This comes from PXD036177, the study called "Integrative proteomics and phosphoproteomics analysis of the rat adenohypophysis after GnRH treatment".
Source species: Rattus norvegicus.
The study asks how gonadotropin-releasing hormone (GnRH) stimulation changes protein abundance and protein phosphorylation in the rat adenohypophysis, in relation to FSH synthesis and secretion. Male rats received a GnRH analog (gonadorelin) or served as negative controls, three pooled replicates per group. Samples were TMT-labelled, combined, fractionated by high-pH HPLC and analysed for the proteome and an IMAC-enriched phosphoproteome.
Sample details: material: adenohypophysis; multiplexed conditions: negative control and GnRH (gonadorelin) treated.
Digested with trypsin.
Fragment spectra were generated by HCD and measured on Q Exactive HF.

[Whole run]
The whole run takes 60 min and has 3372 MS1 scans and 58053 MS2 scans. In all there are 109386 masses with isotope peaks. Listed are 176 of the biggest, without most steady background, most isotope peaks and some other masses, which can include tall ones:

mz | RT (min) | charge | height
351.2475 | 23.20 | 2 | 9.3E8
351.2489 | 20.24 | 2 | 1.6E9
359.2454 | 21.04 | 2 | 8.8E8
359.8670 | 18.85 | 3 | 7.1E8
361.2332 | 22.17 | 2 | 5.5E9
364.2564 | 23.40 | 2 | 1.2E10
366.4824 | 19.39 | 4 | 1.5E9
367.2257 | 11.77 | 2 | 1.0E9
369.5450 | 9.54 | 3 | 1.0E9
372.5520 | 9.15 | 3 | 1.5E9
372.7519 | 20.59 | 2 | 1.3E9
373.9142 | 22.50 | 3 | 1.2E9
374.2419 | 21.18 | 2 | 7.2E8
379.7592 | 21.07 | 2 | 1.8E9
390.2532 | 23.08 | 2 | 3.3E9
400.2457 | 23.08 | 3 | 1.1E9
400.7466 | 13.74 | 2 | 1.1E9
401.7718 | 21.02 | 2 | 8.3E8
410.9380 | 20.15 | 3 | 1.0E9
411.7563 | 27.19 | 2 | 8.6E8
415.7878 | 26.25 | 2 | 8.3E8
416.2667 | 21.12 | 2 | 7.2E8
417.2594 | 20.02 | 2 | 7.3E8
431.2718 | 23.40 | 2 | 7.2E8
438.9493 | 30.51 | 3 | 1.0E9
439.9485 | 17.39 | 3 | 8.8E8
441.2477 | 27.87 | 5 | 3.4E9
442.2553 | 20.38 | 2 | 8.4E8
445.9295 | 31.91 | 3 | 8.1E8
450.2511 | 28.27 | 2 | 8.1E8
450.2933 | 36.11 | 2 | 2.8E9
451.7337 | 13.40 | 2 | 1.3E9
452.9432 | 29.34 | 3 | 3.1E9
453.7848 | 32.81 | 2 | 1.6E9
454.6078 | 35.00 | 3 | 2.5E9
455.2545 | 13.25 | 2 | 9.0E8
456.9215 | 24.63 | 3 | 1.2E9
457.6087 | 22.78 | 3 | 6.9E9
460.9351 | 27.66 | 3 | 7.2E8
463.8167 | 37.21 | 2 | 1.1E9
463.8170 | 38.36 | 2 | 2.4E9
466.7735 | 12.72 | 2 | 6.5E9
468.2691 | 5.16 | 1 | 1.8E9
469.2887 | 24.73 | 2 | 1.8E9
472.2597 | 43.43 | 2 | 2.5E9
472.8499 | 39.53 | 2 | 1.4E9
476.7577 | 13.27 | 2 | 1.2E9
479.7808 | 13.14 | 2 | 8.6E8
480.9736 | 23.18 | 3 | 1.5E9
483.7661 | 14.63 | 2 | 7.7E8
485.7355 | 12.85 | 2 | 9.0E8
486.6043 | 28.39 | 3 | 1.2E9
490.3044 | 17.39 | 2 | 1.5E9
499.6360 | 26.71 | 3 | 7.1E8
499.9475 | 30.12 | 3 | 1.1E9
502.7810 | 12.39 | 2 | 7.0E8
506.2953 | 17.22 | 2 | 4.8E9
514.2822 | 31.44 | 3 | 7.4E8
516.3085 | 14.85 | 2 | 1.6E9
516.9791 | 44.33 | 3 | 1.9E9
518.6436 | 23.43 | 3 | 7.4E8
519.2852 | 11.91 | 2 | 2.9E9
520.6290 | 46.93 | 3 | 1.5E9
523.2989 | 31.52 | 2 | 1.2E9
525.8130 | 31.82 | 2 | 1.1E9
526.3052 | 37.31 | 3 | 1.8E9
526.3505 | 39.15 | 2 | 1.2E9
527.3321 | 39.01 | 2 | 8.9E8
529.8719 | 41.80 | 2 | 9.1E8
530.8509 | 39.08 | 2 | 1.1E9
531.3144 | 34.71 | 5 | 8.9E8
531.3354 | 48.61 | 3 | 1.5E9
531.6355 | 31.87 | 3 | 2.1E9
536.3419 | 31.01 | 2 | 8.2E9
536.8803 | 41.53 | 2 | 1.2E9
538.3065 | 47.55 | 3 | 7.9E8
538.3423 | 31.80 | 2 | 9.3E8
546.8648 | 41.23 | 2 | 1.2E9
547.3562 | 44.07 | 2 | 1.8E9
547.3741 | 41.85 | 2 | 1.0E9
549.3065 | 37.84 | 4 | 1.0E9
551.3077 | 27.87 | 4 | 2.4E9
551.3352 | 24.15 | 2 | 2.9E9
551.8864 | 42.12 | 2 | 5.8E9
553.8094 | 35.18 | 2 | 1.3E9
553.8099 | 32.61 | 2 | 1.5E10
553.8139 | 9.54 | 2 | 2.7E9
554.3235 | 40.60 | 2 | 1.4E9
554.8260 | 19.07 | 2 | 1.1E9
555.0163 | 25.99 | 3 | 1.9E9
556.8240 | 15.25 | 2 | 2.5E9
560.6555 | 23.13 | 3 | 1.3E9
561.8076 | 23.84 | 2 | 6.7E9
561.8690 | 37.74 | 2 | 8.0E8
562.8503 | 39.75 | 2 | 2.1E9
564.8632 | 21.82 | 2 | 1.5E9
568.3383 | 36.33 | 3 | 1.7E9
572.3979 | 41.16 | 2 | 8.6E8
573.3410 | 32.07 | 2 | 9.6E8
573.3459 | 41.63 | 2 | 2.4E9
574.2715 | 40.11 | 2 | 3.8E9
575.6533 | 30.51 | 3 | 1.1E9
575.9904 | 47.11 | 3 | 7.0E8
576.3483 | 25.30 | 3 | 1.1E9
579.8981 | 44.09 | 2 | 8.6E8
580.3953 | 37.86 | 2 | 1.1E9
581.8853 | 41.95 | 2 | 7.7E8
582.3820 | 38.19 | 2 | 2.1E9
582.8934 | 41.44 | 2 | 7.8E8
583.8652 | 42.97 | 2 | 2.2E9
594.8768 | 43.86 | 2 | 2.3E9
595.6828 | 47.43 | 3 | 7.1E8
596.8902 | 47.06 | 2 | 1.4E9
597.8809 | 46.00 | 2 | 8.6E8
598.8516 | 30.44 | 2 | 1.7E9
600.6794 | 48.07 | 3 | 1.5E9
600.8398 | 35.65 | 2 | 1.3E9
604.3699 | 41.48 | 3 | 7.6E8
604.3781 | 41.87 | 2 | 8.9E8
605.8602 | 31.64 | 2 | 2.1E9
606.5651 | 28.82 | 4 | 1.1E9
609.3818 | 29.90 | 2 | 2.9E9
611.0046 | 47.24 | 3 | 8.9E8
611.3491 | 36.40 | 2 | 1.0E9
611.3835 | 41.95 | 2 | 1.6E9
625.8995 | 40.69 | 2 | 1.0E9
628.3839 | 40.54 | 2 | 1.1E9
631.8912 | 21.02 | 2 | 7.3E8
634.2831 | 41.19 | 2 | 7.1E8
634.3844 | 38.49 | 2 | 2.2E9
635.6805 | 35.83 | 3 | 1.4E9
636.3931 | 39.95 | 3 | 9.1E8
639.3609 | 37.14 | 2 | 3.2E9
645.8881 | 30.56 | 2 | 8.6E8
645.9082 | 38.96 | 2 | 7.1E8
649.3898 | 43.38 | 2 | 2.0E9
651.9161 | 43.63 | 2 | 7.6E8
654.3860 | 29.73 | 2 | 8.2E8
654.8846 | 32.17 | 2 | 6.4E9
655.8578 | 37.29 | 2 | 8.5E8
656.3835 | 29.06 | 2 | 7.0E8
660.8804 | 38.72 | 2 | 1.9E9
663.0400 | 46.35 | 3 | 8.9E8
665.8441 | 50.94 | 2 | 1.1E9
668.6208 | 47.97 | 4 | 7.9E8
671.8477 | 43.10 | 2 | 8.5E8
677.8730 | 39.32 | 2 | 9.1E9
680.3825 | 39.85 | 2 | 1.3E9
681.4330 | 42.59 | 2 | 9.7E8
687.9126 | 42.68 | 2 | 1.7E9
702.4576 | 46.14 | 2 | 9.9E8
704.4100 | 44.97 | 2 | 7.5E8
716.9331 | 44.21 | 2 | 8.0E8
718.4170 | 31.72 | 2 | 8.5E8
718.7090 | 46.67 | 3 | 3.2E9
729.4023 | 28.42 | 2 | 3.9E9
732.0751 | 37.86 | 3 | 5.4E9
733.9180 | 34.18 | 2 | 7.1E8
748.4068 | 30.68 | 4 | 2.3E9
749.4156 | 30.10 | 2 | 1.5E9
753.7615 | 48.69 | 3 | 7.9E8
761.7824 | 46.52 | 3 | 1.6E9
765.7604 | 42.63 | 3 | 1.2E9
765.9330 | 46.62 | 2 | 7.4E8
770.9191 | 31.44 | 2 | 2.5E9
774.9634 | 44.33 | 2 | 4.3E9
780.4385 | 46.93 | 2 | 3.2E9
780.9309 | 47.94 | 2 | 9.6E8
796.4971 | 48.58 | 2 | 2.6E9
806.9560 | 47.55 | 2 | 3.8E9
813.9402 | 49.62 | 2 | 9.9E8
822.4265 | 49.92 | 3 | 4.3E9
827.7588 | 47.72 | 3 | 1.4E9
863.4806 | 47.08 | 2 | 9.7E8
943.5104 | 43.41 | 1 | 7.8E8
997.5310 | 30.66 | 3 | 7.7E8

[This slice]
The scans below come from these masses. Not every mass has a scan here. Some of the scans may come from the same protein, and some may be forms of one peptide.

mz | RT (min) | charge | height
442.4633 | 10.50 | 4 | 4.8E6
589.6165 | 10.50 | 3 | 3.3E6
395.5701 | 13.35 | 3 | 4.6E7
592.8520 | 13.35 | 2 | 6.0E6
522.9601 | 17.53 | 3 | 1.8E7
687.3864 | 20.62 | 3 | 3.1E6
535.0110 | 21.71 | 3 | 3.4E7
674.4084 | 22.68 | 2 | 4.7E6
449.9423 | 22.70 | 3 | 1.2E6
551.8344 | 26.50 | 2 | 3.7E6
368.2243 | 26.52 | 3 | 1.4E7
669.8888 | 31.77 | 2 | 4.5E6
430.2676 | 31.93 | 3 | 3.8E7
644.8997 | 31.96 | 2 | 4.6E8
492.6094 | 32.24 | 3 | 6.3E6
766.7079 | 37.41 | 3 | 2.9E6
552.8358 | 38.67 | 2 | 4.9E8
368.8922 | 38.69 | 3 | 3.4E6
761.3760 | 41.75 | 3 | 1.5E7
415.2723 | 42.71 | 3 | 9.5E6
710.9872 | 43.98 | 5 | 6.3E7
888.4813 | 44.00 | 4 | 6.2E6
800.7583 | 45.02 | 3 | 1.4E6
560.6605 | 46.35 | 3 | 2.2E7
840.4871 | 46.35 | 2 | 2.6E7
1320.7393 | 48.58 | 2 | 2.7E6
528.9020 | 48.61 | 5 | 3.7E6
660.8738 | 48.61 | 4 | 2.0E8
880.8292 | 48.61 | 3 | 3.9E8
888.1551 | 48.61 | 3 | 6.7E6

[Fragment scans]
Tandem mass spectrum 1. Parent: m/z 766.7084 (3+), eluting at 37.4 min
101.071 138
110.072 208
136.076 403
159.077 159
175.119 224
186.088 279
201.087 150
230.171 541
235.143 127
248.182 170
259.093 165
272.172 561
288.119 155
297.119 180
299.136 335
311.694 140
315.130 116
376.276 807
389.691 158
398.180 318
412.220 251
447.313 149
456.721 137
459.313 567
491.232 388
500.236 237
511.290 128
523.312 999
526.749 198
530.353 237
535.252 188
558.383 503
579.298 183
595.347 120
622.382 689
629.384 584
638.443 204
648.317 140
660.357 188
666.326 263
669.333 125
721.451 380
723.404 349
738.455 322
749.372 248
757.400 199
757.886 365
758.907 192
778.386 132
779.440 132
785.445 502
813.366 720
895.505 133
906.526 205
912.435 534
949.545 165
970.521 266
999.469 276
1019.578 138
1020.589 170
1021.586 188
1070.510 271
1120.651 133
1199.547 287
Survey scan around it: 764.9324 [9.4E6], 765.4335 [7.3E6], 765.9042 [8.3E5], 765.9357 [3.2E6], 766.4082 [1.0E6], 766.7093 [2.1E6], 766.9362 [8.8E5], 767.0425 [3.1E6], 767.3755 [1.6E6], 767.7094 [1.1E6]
Suggested sequence: [+229.1629]-DFSSM[+15.9949]VSAEEGQYVM[+15.9949]K[+229.1629] - almost certain
Labelled peaks: 523.312 is y2; 376.276 is y1; 813.366 is b5; 622.382 is y3; 459.313 is y2-CH4SO; 230.171 is whole tag; 912.435 is b6; 558.383 is y3-CH4SO; 785.445 is y4; 136.076 is Y immonium; 721.451 is y4-CH4SO; 1199.547 is b9; 999.469 is b7; 1070.510 is b8; 970.521 is y6; 666.326 is b4; 749.372 is b5-CH4SO; 906.526 is y6-CH4SO; 579.298 is b3; 297.119 is int. EGQ-H2O; 288.119 is int. SAE; 311.694 is y3++; 648.317 is b4-H2O; 101.071 is Q immonium; 315.130 is int. EGQ

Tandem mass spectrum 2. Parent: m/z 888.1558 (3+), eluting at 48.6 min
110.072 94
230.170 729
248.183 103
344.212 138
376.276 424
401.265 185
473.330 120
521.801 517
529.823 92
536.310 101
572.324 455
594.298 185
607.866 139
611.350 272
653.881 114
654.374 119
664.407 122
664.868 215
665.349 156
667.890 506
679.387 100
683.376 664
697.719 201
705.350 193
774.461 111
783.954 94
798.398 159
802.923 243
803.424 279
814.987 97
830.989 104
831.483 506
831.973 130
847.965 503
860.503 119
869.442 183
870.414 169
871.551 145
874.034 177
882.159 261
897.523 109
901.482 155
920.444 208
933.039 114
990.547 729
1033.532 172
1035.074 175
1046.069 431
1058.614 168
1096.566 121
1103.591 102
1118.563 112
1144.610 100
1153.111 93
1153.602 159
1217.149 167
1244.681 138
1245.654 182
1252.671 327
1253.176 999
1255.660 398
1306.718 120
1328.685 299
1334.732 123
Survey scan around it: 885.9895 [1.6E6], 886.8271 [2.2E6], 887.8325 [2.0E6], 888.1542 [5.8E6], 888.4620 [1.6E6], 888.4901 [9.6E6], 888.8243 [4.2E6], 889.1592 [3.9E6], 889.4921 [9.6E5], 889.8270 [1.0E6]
Suggested sequence: none found

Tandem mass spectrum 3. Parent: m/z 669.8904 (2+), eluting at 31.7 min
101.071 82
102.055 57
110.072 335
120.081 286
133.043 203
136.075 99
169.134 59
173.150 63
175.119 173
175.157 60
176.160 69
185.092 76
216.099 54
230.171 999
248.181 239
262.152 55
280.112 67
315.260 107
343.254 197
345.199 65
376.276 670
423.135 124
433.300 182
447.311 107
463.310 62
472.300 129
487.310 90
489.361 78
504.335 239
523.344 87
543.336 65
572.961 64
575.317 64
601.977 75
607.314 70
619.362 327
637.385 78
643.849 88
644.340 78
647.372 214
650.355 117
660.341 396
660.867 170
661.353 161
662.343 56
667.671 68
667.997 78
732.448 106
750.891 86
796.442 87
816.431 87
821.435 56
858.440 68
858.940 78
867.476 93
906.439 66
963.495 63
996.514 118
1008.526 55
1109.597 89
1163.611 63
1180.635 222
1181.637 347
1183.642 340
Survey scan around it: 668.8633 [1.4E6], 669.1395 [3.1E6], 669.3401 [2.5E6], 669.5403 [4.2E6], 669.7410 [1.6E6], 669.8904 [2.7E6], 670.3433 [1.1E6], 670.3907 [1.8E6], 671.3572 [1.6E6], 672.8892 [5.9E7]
Suggested sequence: [+229.1629]-IEAGSEFK[+229.1629] - almost certain
Labelled peaks: 230.171 is whole tag; 376.276 is y1; 120.081 is F immonium; 343.254 is b1; 472.300 is b2; 996.514 is y7; 315.260 is a1; 867.476 is y6; 523.344 is y2; 796.442 is y5; 816.431 is b6; 543.336 is b3; 963.495 is b7; 102.055 is E immonium; 216.099 is int. AGS

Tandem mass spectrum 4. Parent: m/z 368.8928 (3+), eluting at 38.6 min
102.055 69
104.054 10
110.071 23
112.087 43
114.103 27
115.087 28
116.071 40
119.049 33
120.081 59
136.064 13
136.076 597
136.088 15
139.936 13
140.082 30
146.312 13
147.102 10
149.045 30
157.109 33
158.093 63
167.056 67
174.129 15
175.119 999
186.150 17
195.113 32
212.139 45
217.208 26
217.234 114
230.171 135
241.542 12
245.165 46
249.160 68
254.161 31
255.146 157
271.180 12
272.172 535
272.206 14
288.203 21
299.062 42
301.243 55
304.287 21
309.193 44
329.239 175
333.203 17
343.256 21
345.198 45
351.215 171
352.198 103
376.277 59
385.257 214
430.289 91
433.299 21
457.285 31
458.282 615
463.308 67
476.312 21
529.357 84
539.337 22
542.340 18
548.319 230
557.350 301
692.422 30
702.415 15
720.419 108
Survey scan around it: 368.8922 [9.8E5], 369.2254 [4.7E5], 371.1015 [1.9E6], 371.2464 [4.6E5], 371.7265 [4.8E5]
Suggested sequence: [+229.1629]-VEVYLPR - almost certain
Labelled peaks: 175.119 is y1; 458.282 is b2; 136.076 is Y immonium; 272.172 is y2; 557.350 is b3; 548.319 is y4; 385.257 is y3; 329.239 is b1; 255.146 is y2-NH3; 230.171 is whole tag; 720.419 is b4; 430.289 is a2; 529.357 is a3; 102.055 is E immonium; 158.093 is y1-NH3; 301.243 is a1; 112.087 is R-NH3 immonium; 157.109 is y1-H2O; 254.161 is y2-H2O; 692.422 is a4; 539.337 is b3-H2O

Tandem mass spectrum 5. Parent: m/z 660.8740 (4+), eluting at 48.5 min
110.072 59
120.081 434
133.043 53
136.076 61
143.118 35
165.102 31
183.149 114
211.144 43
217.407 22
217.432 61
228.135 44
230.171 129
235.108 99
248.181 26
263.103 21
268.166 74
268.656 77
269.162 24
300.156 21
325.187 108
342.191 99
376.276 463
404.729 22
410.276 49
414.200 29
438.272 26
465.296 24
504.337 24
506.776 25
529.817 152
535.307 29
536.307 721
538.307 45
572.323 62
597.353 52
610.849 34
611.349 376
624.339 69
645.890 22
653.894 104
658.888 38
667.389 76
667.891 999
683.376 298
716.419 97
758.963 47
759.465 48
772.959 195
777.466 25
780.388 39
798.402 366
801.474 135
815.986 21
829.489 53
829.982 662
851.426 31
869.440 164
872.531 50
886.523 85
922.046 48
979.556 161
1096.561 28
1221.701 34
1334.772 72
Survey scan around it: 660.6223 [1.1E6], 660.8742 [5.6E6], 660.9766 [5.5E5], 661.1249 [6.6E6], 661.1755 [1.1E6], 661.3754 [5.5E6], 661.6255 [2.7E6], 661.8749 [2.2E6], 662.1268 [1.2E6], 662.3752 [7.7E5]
Suggested sequence: [+229.1629]-NLDK[+229.1629]EYLPIGGLADFC[+57.0215]K[+229.1629] - almost certain
Labelled peaks: 667.891 is b7++; 536.307 is y2; 829.982 is b11++; 376.276 is y1; 120.081 is F immonium; 611.349 is b6++; 798.402 is y4; 683.376 is y3; 772.959 is b9++; 869.440 is y5; 979.556 is b14++; 529.817 is b5++; 801.474 is b10++; 230.171 is whole tag; 183.149 is int. LP-CO; 325.187 is int. PIGG; 235.108 is int. DF-CO; 342.191 is y3++; 716.419 is b8++; 886.523 is b12++; 268.656 is y2++; 268.166 is int. PIG; 1334.772 is b7; 572.323 is b3; 136.076 is Y immonium; 133.043 is C(cam) immonium; 922.046 is b13++; 228.135 is int. IGG; 211.144 is int. LP; 780.388 is y4-H2O; 658.888 is b7-H2O++; 1221.701 is b6; 851.426 is y5-H2O; 1096.561 is y8; 438.272 is int. PIGGL; 465.296 is b4++; 300.156 is int. LAD; 263.103 is int. DF

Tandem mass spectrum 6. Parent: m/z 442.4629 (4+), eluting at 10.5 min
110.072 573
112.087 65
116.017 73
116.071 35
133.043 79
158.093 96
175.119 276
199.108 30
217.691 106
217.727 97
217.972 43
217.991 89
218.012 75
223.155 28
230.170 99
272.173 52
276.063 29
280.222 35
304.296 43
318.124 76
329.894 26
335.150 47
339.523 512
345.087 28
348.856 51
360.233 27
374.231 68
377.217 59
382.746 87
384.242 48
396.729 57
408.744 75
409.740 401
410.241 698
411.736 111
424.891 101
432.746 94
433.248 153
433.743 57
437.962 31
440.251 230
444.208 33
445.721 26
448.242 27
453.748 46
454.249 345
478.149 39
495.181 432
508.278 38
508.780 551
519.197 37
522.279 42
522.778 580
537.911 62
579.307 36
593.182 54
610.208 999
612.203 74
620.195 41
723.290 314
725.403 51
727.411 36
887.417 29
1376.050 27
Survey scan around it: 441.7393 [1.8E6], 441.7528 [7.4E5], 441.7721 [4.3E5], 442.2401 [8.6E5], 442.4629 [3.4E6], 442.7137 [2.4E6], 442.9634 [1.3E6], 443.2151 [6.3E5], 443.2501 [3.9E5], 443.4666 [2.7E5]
Suggested sequence: [+229.1629]-K[+229.1629]C[+57.0215]C[+57.0215]HIDC[+57.0215]C[+57.0215]R - almost certain
Labelled peaks: 610.208 is y4; 522.778 is b4++; 110.072 is H immonium; 495.181 is y3; 454.249 is b3++; 723.290 is y5; 175.119 is y1; 424.891 is b6+++; 230.170 is whole tag; 158.093 is y1-NH3; 133.043 is C(cam) immonium; 318.124 is y2-NH3; 374.231 is b2++; 112.087 is R-NH3 immonium; 593.182 is y4-NH3; 348.856 is b4+++; 335.150 is y2; 478.149 is y3-NH3; 437.962 is parent-H2O++++; 276.063 is int. DC[+57.0215]

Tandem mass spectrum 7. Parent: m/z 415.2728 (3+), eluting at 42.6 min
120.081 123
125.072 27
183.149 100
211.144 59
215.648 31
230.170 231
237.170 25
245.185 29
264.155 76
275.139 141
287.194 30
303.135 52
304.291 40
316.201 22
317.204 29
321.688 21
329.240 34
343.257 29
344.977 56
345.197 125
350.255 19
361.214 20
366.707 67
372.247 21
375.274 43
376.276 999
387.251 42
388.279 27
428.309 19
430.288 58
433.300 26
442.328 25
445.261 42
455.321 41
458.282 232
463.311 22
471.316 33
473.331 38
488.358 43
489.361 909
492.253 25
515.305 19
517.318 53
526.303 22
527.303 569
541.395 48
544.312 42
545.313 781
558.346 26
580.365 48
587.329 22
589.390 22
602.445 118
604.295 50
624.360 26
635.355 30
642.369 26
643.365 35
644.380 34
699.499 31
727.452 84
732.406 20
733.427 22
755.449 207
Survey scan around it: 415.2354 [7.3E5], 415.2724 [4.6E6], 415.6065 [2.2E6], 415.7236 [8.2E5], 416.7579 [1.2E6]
Suggested sequence: [+229.1629]-DISPLLK[+229.1629] - more likely than not; or [+229.1629]-DLSPLLK[+229.1629] - less likely; or [+229.1629]-DISPILK[+229.1629] - less likely; or [+229.1629]-DLSPLIK[+229.1629] - less likely
Labelled peaks (best match): 376.276 is y1; 489.361 is y2; 545.313 is b3; 527.303 is b3-H2O; 458.282 is b2; 230.170 is whole tag; 755.449 is b5; 345.197 is b1; 602.445 is y3; 183.149 is int. PL-CO; 727.452 is a5; 211.144 is int. PL; 430.288 is a2; 517.318 is a3; 699.499 is y4; 317.204 is a1; 245.185 is y2++; 642.369 is b4; 624.360 is b4-H2O; 350.255 is y4++

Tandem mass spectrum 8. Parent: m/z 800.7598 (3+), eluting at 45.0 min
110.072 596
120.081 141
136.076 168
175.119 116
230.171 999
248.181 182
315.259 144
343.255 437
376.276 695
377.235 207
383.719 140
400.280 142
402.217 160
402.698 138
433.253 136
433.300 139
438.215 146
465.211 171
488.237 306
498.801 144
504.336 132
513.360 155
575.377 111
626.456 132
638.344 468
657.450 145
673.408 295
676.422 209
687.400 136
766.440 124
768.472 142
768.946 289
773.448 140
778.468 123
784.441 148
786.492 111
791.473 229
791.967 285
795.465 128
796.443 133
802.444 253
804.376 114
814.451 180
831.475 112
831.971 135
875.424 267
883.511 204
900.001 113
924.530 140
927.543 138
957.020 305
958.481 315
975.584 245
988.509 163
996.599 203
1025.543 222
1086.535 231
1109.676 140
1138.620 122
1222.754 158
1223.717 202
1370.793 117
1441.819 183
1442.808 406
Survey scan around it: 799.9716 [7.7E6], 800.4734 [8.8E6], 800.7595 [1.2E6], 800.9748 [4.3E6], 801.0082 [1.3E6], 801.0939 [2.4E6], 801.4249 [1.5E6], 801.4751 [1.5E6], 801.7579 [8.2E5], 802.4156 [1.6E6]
Suggested sequence: [+229.1629]-IPEQSVLLLHAC[+57.0215]AHNPTGVD - highly likely
Labelled peaks: 230.171 is whole tag; 110.072 is H immonium; 343.255 is b1; 488.237 is y5; 957.020 is b15++; 883.511 is b6; 996.599 is b7; 1222.754 is b9; 784.441 is b5; 315.259 is a1; 1109.676 is b8; 831.971 is b13++ isotope; 766.440 is b5-H2O; 900.001 is b14++; 831.475 is b13++

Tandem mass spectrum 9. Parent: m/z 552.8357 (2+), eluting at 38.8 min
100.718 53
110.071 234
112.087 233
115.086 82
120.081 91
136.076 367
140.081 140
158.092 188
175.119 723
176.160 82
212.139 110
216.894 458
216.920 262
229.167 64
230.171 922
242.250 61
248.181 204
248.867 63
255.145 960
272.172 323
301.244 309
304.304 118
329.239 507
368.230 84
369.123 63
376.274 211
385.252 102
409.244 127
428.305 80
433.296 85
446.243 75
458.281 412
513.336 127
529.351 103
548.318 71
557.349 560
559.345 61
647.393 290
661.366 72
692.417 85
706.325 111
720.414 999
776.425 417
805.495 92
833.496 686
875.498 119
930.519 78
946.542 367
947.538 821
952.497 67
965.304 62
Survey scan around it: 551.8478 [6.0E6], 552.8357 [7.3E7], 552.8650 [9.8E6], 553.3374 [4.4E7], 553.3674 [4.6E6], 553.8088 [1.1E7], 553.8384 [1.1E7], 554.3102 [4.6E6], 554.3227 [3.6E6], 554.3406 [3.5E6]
Same neutral mass as scan 4, in a different charge state and at about the same time. Recurring here: scan 4's b1, b2, b3, b4, y1, y2, y3 and y4.
Suggested sequence: [+229.1629]-VEVYLPR - almost certain
Labelled peaks: 720.414 is b4; 255.145 is y2-NH3; 230.171 is whole tag; 175.119 is y1; 833.496 is b5; 557.349 is b3; 329.239 is b1; 776.425 is y6; 458.281 is b2; 136.076 is Y immonium; 272.172 is y2; 301.244 is a1; 647.393 is y5; 112.087 is R-NH3 immonium; 158.092 is y1-NH3; 529.351 is a3; 385.252 is y3; 692.417 is a4; 368.230 is y3-NH3; 548.318 is y4

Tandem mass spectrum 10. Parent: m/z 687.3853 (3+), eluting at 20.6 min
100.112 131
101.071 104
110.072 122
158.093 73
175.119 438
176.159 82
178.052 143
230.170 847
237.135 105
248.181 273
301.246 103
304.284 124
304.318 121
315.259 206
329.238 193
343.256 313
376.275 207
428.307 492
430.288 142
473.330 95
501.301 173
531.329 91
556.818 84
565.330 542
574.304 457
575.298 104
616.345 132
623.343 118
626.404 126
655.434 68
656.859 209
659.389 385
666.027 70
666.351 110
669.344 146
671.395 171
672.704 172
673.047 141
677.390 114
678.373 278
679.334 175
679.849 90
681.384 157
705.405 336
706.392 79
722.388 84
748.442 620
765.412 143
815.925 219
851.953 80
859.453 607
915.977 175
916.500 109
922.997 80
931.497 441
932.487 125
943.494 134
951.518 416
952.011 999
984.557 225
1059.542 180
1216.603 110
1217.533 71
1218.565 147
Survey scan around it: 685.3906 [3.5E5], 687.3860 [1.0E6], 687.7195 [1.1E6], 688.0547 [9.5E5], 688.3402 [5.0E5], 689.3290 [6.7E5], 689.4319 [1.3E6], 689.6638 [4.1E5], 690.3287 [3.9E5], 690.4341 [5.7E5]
Suggested sequence: [+229.1629]-LSTSSPEQPRPSTSK[+229.1629] - almost certain
Labelled peaks: 230.170 is whole tag; 748.442 is y5; 859.453 is y14++; 565.330 is y8++; 931.497 is b7; 705.405 is b5; 343.256 is b1; 678.373 is y10++; 984.557 is y7-NH3; 815.925 is y13++; 656.859 is b10++; 376.275 is y1; 315.259 is a1; 1059.542 is b8; 501.301 is y7++; 681.384 is parent-H2O+++; 765.412 is y12++; 430.288 is b2; 101.071 is Q immonium; 531.329 is b3; 556.818 is y8-NH3++

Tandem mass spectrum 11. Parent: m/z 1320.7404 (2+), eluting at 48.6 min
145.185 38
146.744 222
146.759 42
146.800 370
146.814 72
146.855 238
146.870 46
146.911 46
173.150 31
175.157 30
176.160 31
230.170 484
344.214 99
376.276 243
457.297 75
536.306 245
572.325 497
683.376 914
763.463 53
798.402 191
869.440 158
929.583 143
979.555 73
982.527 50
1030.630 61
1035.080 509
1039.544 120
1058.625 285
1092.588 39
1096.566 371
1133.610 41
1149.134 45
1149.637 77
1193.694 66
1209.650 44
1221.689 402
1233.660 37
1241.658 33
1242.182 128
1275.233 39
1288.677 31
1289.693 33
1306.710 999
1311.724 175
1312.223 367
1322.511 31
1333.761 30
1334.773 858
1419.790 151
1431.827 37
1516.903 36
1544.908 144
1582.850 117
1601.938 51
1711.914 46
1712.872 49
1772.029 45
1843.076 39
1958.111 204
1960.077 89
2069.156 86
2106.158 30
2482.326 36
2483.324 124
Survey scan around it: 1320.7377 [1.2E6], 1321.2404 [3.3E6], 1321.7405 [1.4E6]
The same neutral mass as scan 5, at another charge and at about the same time. Recurring here: scan 5's b7, b14++, y1, y2, y3, y4, y5 and y8.
Suggested sequence: [+229.1629]-NLDK[+229.1629]EYLPIGGLADFC[+57.0215]K[+229.1629] - almost certain
Labelled peaks: 1306.710 is y10; 683.376 is y3; 1334.773 is b7; 1035.080 is y14++; 572.325 is b3; 230.170 is whole tag; 1221.689 is b6; 1096.566 is y8; 1312.223 is parent-NH3++; 1058.625 is b5; 536.306 is y2; 376.276 is y1; 1958.111 is b14; 798.402 is y4; 1311.724 is parent-H2O++; 869.440 is y5; 1419.790 is y11; 1544.908 is b9; 929.583 is b4; 1039.544 is y7; 1582.850 is y12; 344.214 is b1; 2069.156 is y14; 1149.637 is y16++ isotope; 457.297 is b2; 979.555 is b14++; 1193.694 is a6; 1030.630 is a5; 1601.938 is b10; 982.527 is y6; 1149.134 is y16++; 1772.029 is b12; 1209.650 is y9; 1843.076 is b13; 1092.588 is y15++; 1431.827 is b8

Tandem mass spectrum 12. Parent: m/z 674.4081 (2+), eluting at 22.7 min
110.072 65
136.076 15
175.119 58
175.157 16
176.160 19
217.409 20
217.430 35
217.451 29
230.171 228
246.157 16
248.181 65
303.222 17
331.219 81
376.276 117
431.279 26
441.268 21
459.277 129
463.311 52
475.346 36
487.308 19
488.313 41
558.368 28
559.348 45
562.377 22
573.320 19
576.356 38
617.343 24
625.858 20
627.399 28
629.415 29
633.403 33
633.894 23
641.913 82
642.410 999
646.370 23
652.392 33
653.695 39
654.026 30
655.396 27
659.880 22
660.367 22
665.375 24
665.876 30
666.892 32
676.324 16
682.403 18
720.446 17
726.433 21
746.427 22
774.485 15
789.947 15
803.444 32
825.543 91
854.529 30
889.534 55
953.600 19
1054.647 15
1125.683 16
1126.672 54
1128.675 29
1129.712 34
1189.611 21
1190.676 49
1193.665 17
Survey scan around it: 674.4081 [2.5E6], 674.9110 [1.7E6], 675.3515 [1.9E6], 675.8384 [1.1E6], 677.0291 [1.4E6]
Suggested sequence: [+229.1629]-TQPVAM[+15.9949]VK[+229.1629] - almost certain
Labelled peaks: 642.410 is parent-CH4SO++; 230.171 is whole tag; 459.277 is b2; 376.276 is y1; 825.543 is y6-CH4SO; 331.219 is b1; 889.534 is y6; 475.346 is y2; 629.415 is y4-CH4SO; 627.399 is a4; 655.396 is b4; 431.279 is a2; 726.433 is b5; 441.268 is b2-H2O; 953.600 is y7-CH4SO; 303.222 is a1

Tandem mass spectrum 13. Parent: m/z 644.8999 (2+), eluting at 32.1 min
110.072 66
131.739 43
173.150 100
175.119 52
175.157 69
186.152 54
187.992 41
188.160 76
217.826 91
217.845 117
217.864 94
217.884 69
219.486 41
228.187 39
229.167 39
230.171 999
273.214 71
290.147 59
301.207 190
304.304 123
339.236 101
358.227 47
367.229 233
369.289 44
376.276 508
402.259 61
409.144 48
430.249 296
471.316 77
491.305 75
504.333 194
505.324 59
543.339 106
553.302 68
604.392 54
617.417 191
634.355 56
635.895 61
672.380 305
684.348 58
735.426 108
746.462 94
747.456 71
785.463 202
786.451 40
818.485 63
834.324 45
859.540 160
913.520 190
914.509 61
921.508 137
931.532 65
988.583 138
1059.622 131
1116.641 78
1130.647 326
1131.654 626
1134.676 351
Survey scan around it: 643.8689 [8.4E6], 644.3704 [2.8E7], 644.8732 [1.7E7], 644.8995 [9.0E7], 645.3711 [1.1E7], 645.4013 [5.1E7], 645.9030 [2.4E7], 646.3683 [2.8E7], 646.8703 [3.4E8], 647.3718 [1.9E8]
Suggested sequence: [+229.1629]-AELEIQK[+229.1629] - highly likely; or [+229.1629]-AELELQK[+229.1629] - less likely
Labelled peaks (best match): 230.171 is whole tag; 376.276 is y1; 672.380 is b4; 430.249 is b2; 785.463 is b5; 504.333 is y2; 617.417 is y3; 913.520 is b6; 301.207 is b1; 859.540 is y5; 988.583 is y6; 543.339 is b3; 746.462 is y4; 273.214 is a1; 402.259 is a2; 635.895 is parent-H2O++

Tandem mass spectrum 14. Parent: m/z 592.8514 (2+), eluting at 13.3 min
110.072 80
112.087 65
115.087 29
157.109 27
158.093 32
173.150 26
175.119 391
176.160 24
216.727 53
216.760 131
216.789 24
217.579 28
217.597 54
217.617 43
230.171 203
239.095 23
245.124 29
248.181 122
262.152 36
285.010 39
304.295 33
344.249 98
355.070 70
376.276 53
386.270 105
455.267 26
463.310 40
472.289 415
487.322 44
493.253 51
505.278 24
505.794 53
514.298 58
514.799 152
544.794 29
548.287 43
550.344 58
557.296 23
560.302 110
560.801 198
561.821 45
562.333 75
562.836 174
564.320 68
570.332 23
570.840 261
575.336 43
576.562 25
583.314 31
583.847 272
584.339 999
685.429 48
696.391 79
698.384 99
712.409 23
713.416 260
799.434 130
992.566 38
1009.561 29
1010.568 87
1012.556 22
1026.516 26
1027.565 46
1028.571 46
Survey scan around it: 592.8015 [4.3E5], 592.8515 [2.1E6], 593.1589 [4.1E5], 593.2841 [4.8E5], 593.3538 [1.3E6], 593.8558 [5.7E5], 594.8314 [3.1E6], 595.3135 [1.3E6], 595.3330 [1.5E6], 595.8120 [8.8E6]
Suggested sequence: [+229.1629]-RTPEPLSR - highly likely
Labelled peaks: 584.339 is parent-NH3++; 472.289 is y4; 175.119 is y1; 583.847 is parent-H2O++; 713.416 is b4; 230.171 is whole tag; 799.434 is y7; 386.270 is b1; 698.384 is y6; 1010.568 is b7; 696.391 is b4-NH3; 112.087 is R-NH3 immonium; 505.794 is b7++; 487.322 is b2; 992.566 is b7-H2O; 262.152 is y2; 158.093 is y1-NH3; 583.314 is y5-H2O; 245.124 is y2-NH3; 157.109 is y1-H2O; 455.267 is y4-NH3

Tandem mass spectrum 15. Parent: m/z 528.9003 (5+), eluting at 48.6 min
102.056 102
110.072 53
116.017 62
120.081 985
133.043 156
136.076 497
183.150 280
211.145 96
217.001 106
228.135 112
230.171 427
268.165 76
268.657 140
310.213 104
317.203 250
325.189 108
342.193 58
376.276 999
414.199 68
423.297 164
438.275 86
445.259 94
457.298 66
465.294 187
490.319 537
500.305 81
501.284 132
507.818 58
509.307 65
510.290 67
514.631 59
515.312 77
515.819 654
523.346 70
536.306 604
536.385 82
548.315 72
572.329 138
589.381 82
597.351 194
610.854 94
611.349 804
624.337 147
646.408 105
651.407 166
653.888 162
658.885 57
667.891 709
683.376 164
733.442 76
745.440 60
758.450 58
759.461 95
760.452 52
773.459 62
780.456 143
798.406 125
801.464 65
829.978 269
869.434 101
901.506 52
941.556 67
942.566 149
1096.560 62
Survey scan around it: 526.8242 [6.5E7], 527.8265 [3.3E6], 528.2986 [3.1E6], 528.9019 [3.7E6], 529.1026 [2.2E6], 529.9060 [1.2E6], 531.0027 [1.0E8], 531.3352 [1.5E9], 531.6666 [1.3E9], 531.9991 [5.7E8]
The same neutral mass as scan 11, at another charge and at about the same time. The peaks in common include scan 11's b2, b3, y1, y2, y3, y4, y5 and y8.
Suggested sequence: [+229.1629]-NLDK[+229.1629]EYLPIGGLADFC[+57.0215]K[+229.1629] - almost certain
Labelled peaks: 376.276 is y1; 120.081 is F immonium; 611.349 is b6++; 667.891 is b7++; 536.306 is y2; 136.076 is Y immonium; 230.171 is whole tag; 183.150 is int. LP-CO; 829.978 is b11++; 465.294 is b4++; 683.376 is y3; 133.043 is C(cam) immonium; 268.657 is y2++; 572.329 is b3; 798.406 is y4; 228.135 is int. IGG; 325.189 is int. PIGG; 102.056 is E immonium; 869.434 is y5; 211.145 is int. LP; 268.165 is int. PIG; 457.298 is b2; 509.307 is int. PIGGLA; 801.464 is b10++; 1096.560 is y8; 342.193 is y3++; 658.885 is b7-H2O++

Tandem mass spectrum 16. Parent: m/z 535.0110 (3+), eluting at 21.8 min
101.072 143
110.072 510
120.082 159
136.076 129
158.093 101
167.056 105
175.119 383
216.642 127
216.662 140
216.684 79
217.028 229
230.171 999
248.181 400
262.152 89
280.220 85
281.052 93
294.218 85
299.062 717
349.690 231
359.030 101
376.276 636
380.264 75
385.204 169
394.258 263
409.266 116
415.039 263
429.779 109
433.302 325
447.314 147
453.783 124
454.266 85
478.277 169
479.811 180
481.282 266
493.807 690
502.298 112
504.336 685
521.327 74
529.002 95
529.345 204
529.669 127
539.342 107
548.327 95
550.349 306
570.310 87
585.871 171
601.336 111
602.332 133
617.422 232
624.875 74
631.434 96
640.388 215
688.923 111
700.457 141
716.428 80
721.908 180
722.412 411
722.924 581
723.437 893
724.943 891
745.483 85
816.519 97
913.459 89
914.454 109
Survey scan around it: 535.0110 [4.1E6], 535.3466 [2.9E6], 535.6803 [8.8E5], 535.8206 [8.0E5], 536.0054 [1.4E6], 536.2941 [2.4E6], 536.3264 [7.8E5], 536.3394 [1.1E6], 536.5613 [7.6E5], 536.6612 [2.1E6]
Suggested sequence: [+229.1629]-K[+229.1629]AEAQIAGK[+229.1629] - almost certain
Labelled peaks: 230.171 is whole tag; 493.807 is b5++; 504.336 is y3; 376.276 is y1; 433.302 is y2; 550.349 is b6++; 394.258 is b3++; 617.422 is y4; 585.871 is b7++; 101.072 is Q immonium; 429.779 is b4++; 816.519 is y6; 529.002 is parent-H2O+++; 294.218 is b1++; 745.483 is y5

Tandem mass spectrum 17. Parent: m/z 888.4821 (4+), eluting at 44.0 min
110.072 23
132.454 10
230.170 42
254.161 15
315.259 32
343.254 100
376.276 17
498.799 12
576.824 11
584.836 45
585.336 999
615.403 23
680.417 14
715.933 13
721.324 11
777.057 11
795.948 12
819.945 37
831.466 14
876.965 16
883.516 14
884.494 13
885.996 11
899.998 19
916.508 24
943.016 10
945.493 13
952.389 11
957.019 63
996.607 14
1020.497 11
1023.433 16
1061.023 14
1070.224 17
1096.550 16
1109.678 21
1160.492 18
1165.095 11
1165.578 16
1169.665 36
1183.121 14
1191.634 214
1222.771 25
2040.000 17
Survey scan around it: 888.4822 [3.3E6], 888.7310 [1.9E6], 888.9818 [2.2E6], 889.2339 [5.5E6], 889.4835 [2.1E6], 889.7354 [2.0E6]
Against scan 8, this peptide measures about 1150.64 Da heavier. The peaks in common include scan 8's b1, b6, b8, b9, b13++, b14++ and b15++.
Suggested sequence: [+229.1629]-IPEQSVLLLHAC[+57.0215]AHNPTGVDPRPEQWK[+229.1629] - almost certain
Labelled peaks: 585.336 is y7++; 1191.634 is b20++; 343.254 is b1; 957.019 is b15++; 230.170 is whole tag; 819.945 is y12++; 1169.665 is y7; 315.259 is a1; 1222.771 is b9; 916.508 is y5; 110.072 is H immonium; 1109.678 is b8; 899.998 is b14++; 376.276 is y1; 1070.224 is y26+++; 1096.550 is y17++; 876.965 is y13++; 254.161 is int. PR; 1183.121 is b20-NH3++; 883.516 is b6; 1061.023 is y16++; 680.417 is b10++; 831.466 is b13++; 945.493 is y14++; 715.933 is b11++; 795.948 is b12++; 576.824 is y7-NH3++; 777.057 is y18+++

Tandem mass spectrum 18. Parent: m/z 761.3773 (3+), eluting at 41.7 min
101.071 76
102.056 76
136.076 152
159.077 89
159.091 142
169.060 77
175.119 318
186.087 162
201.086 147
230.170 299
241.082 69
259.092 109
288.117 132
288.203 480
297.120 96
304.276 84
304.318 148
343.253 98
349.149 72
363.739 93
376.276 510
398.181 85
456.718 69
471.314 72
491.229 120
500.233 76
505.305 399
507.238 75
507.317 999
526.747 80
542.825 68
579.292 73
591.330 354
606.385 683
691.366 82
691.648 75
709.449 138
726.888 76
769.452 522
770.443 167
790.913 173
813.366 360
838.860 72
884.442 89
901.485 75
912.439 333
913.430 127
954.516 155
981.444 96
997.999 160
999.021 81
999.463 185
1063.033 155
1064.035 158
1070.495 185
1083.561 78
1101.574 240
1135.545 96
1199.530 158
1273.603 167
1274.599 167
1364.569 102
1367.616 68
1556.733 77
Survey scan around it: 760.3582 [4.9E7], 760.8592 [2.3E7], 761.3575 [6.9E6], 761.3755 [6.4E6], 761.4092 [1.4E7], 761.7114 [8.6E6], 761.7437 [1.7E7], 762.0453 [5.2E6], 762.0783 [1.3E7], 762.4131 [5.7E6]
Against scan 1, this peptide measures about 15.99 Da lighter. The peaks in common include scan 1's b3, b5, b6, b7, b8, b9 and y1. Shifted by that mass: scan 1's y2 to 507.317, y3 to 606.385, y4 to 769.452, y6 to 954.516.
Suggested sequence: [+229.1629]-DFSSM[+15.9949]VSAEEGQYVMK[+229.1629] - almost certain
Labelled peaks: 507.317 is y2; 606.385 is y3; 769.452 is y4; 376.276 is y1; 813.366 is b5; 912.439 is b6; 230.170 is whole tag; 1070.495 is b8; 999.463 is b7; 186.087 is int. GQ; 1199.530 is b9; 954.516 is y6; 136.076 is Y immonium; 201.086 is int. AE; 288.117 is int. SAE; 259.092 is int. EE; 981.444 is b7-H2O; 1135.545 is b9-CH4SO; 884.442 is a6; 159.077 is int. SA; 1083.561 is y7; 101.071 is Q immonium; 102.056 is E immonium; 579.292 is b3; 349.149 is int. GQY; 241.082 is int. EE-H2O; 1367.616 is b11-H2O

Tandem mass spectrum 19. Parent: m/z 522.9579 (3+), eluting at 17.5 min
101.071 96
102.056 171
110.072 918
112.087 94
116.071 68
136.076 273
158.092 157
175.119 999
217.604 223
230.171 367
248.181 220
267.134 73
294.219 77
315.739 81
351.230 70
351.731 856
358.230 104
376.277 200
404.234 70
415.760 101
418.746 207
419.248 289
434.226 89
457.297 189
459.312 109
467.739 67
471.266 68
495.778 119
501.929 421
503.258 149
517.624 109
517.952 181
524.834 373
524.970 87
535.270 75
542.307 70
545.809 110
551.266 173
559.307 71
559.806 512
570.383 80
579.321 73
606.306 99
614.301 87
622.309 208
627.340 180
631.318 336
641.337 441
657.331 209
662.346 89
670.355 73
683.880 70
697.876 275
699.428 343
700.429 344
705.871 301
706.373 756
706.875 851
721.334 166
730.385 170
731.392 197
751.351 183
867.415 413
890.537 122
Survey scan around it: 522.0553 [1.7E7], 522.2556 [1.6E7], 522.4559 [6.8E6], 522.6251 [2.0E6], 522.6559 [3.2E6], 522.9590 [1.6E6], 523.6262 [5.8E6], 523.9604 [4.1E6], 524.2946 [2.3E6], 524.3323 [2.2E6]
Suggested sequence: [+229.1629]-QVIEHVQAQER selected as M+1 - almost certain
Labelled peaks: 175.119 is y1; 110.072 is H immonium; 230.171 is whole tag; 700.429 is b4 isotope; 699.428 is b4; 631.318 is y5; 419.248 is b5++ isotope; 418.746 is b5++; 731.392 is y6 isotope; 457.297 is b2; 102.056 is E immonium; 730.385 is y6; 158.092 is y1-NH3; 503.258 is y4; 358.230 is b1; 101.071 is Q immonium; 112.087 is R-NH3 immonium; 434.226 is y7++; 570.383 is b3

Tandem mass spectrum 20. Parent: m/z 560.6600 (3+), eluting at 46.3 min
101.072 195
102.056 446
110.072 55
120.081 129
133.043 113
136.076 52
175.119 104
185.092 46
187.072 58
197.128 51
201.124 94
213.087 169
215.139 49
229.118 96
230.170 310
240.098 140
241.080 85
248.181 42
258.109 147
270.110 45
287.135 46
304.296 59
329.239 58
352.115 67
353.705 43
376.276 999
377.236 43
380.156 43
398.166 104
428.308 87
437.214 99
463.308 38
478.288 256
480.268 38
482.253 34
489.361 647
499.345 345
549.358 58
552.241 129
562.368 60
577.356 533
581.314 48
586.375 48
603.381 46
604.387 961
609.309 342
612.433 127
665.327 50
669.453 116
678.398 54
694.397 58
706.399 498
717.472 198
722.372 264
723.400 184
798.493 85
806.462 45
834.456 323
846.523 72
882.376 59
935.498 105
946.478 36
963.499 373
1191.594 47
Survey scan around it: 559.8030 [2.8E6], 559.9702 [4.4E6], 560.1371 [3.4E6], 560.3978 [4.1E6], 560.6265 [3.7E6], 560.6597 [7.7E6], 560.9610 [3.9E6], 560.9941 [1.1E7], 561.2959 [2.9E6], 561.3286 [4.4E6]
Suggested sequence: [+229.1629]-FTVEQEIDLK[+229.1629] - almost certain
Labelled peaks: 376.276 is y1; 604.387 is y3; 489.361 is y2; 577.356 is b3; 706.399 is b4; 102.056 is E immonium; 963.499 is b6; 834.456 is b5; 230.170 is whole tag; 478.288 is b2; 717.472 is y4; 101.072 is Q immonium; 258.109 is int. EQ; 240.098 is int. EQ-H2O; 120.081 is F immonium; 229.118 is int. VE; 201.124 is int. TV; 549.358 is a3; 586.375 is y3-H2O; 806.462 is a5; 377.236 is b1; 946.478 is b6-NH3

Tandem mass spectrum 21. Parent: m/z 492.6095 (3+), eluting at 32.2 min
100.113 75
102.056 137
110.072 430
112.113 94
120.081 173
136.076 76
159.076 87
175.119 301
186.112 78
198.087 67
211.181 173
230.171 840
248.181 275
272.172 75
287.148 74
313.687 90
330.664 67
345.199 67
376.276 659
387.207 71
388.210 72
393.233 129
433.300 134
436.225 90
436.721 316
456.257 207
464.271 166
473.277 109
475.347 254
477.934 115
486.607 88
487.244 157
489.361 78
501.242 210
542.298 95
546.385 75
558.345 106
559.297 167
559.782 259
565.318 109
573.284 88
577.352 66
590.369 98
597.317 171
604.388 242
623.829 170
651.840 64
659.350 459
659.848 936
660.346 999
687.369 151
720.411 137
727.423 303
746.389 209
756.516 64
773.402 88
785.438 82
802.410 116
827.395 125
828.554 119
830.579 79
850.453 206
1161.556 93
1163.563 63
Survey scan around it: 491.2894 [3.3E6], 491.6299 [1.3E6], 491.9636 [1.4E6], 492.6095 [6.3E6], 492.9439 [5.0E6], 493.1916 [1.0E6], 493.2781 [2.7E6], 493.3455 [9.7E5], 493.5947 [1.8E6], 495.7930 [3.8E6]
Suggested sequence: [+229.1629]-YALTGDEVK[+229.1629] with a sodium ion in place of a proton (+21.982 Da); the site is not settled - about even
Labelled peaks: 230.171 is whole tag; 376.276 is y1; 475.347 is y2; 604.388 is y3; 464.271 is b2; 102.056 is E immonium; 393.233 is b1; 542.298 is y8++; 486.607 is parent-H2O+++; 136.076 is Y immonium; 577.352 is b3

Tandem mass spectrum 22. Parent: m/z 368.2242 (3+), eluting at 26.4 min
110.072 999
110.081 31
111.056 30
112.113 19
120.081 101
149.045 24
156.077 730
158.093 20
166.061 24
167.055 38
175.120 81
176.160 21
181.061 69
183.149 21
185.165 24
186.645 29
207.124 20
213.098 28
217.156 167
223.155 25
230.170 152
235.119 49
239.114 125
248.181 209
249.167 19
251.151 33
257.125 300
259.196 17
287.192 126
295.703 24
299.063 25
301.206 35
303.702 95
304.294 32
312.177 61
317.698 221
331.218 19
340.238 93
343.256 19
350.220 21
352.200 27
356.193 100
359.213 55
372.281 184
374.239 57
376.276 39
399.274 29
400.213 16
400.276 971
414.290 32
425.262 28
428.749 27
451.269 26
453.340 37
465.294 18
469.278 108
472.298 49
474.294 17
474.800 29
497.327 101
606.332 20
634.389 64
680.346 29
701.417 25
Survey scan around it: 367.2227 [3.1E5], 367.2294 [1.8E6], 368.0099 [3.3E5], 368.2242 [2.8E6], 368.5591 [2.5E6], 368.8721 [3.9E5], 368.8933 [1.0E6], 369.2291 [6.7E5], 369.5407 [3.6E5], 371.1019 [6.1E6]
Suggested sequence: [+229.1629]-GIPHLVTH - almost certain
Labelled peaks: 110.072 is H immonium; 400.276 is b2; 156.077 is y1; 257.125 is y2; 317.698 is b4++; 372.281 is a2; 230.170 is whole tag; 287.192 is b1; 239.114 is y2-H2O; 469.278 is y4; 497.327 is b3; 356.193 is y3; 634.389 is b4; 374.239 is b5++; 235.119 is int. PH; 251.151 is int. HL; 352.200 is y6++; 451.269 is y4-H2O; 223.155 is int. HL-CO; 350.220 is int. HLV; 606.332 is y5; 207.124 is int. PH-CO; 465.294 is b7-H2O++; 259.196 is a1; 474.294 is b7++

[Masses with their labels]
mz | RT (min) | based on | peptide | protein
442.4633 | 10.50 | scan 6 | [+229.1629]-K[+229.1629]C[+57.0215]C[+57.0215]HIDC[+57.0215]C[+57.0215]R | Pml
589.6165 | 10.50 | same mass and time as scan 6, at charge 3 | [+229.1629]-K[+229.1629]C[+57.0215]C[+57.0215]HIDC[+57.0215]C[+57.0215]R | Pml
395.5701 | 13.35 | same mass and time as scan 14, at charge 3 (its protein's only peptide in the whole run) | [+229.1629]-RTPEPLSR | Hid1 (rests on one peptide)
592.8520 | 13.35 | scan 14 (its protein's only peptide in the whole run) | [+229.1629]-RTPEPLSR | Hid1 (rests on one peptide)
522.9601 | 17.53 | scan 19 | [+229.1629]-QVIEHVQAQER selected as M+1 | Pml
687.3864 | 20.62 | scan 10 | [+229.1629]-LSTSSPEQPRPSTSK[+229.1629] | Pml
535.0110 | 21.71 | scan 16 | [+229.1629]-K[+229.1629]AEAQIAGK[+229.1629] | Got2
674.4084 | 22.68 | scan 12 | [+229.1629]-TQPVAM[+15.9949]VK[+229.1629] | Pml
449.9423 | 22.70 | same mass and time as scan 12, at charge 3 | [+229.1629]-TQPVAM[+15.9949]VK[+229.1629] | Pml
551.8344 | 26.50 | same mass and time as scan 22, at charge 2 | [+229.1629]-GIPHLVTH | Rps4x
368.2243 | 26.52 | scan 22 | [+229.1629]-GIPHLVTH | Rps4x
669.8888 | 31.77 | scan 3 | [+229.1629]-IEAGSEFK[+229.1629] | Dapk3
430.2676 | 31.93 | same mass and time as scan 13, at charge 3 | [+229.1629]-AELEIQK[+229.1629] | Aprt (or a close relative)
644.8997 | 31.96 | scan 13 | [+229.1629]-AELEIQK[+229.1629] | Aprt (or a close relative)
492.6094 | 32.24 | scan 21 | [+229.1629]-YALTGDEVK[+229.1629] plus a sodium ion in place of a proton (+21.982 Da), site not determined (only a guess) | Rps4x, if the peptide is right
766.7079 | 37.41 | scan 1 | [+229.1629]-DFSSM[+15.9949]VSAEEGQYVM[+15.9949]K[+229.1629] | Serpini1
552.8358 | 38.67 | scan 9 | [+229.1629]-VEVYLPR | Serpini1
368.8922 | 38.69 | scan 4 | [+229.1629]-VEVYLPR | Serpini1
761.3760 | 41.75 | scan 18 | [+229.1629]-DFSSM[+15.9949]VSAEEGQYVMK[+229.1629] | Serpini1
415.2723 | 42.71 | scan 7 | [+229.1629]-DISPLLK[+229.1629] (I or L uncertain) | Aprt (or a close relative)
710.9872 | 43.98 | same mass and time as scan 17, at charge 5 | [+229.1629]-IPEQSVLLLHAC[+57.0215]AHNPTGVDPRPEQWK[+229.1629] | Got2
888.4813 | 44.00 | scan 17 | [+229.1629]-IPEQSVLLLHAC[+57.0215]AHNPTGVDPRPEQWK[+229.1629] | Got2
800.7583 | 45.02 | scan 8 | [+229.1629]-IPEQSVLLLHAC[+57.0215]AHNPTGVD | Got2
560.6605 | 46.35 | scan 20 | [+229.1629]-FTVEQEIDLK[+229.1629] | Serpini1
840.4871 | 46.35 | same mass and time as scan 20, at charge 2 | [+229.1629]-FTVEQEIDLK[+229.1629] | Serpini1
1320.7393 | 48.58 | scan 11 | [+229.1629]-NLDK[+229.1629]EYLPIGGLADFC[+57.0215]K[+229.1629] | Got2
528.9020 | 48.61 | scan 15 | [+229.1629]-NLDK[+229.1629]EYLPIGGLADFC[+57.0215]K[+229.1629] | Got2
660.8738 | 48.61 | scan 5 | [+229.1629]-NLDK[+229.1629]EYLPIGGLADFC[+57.0215]K[+229.1629] | Got2
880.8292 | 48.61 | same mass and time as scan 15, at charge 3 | [+229.1629]-NLDK[+229.1629]EYLPIGGLADFC[+57.0215]K[+229.1629] | Got2
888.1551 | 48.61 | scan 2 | unknown | -

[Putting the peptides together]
- Scans 1, 4, 9, 18 and 20: 3 peptides of Neuroserpin (Serpini1, Q9JLD2). These scans cover residues 92-107 and 288-304 of its 410 residues.
- Scans 5, 8, 11, 15, 16 and 17: 4 peptides of Aspartate aminotransferase, mitochondrial (Got2, P00507). These scans cover residues 82-107 and 201-227 of its 430 residues.
- Scans 6, 10, 12 and 19: 4 peptides of PML nuclear body scaffold (Pml, F1M589). These scans cover residues 306-316, 491-498, 532-540 and 555-569 of its 934 residues.
- Scans 7 and 13: 2 peptides of Adenine phosphoribosyltransferase (Aprt, P36972). These scans cover residues 28-34 and 108-114 of its 180 residues. Each could also come from a close relative.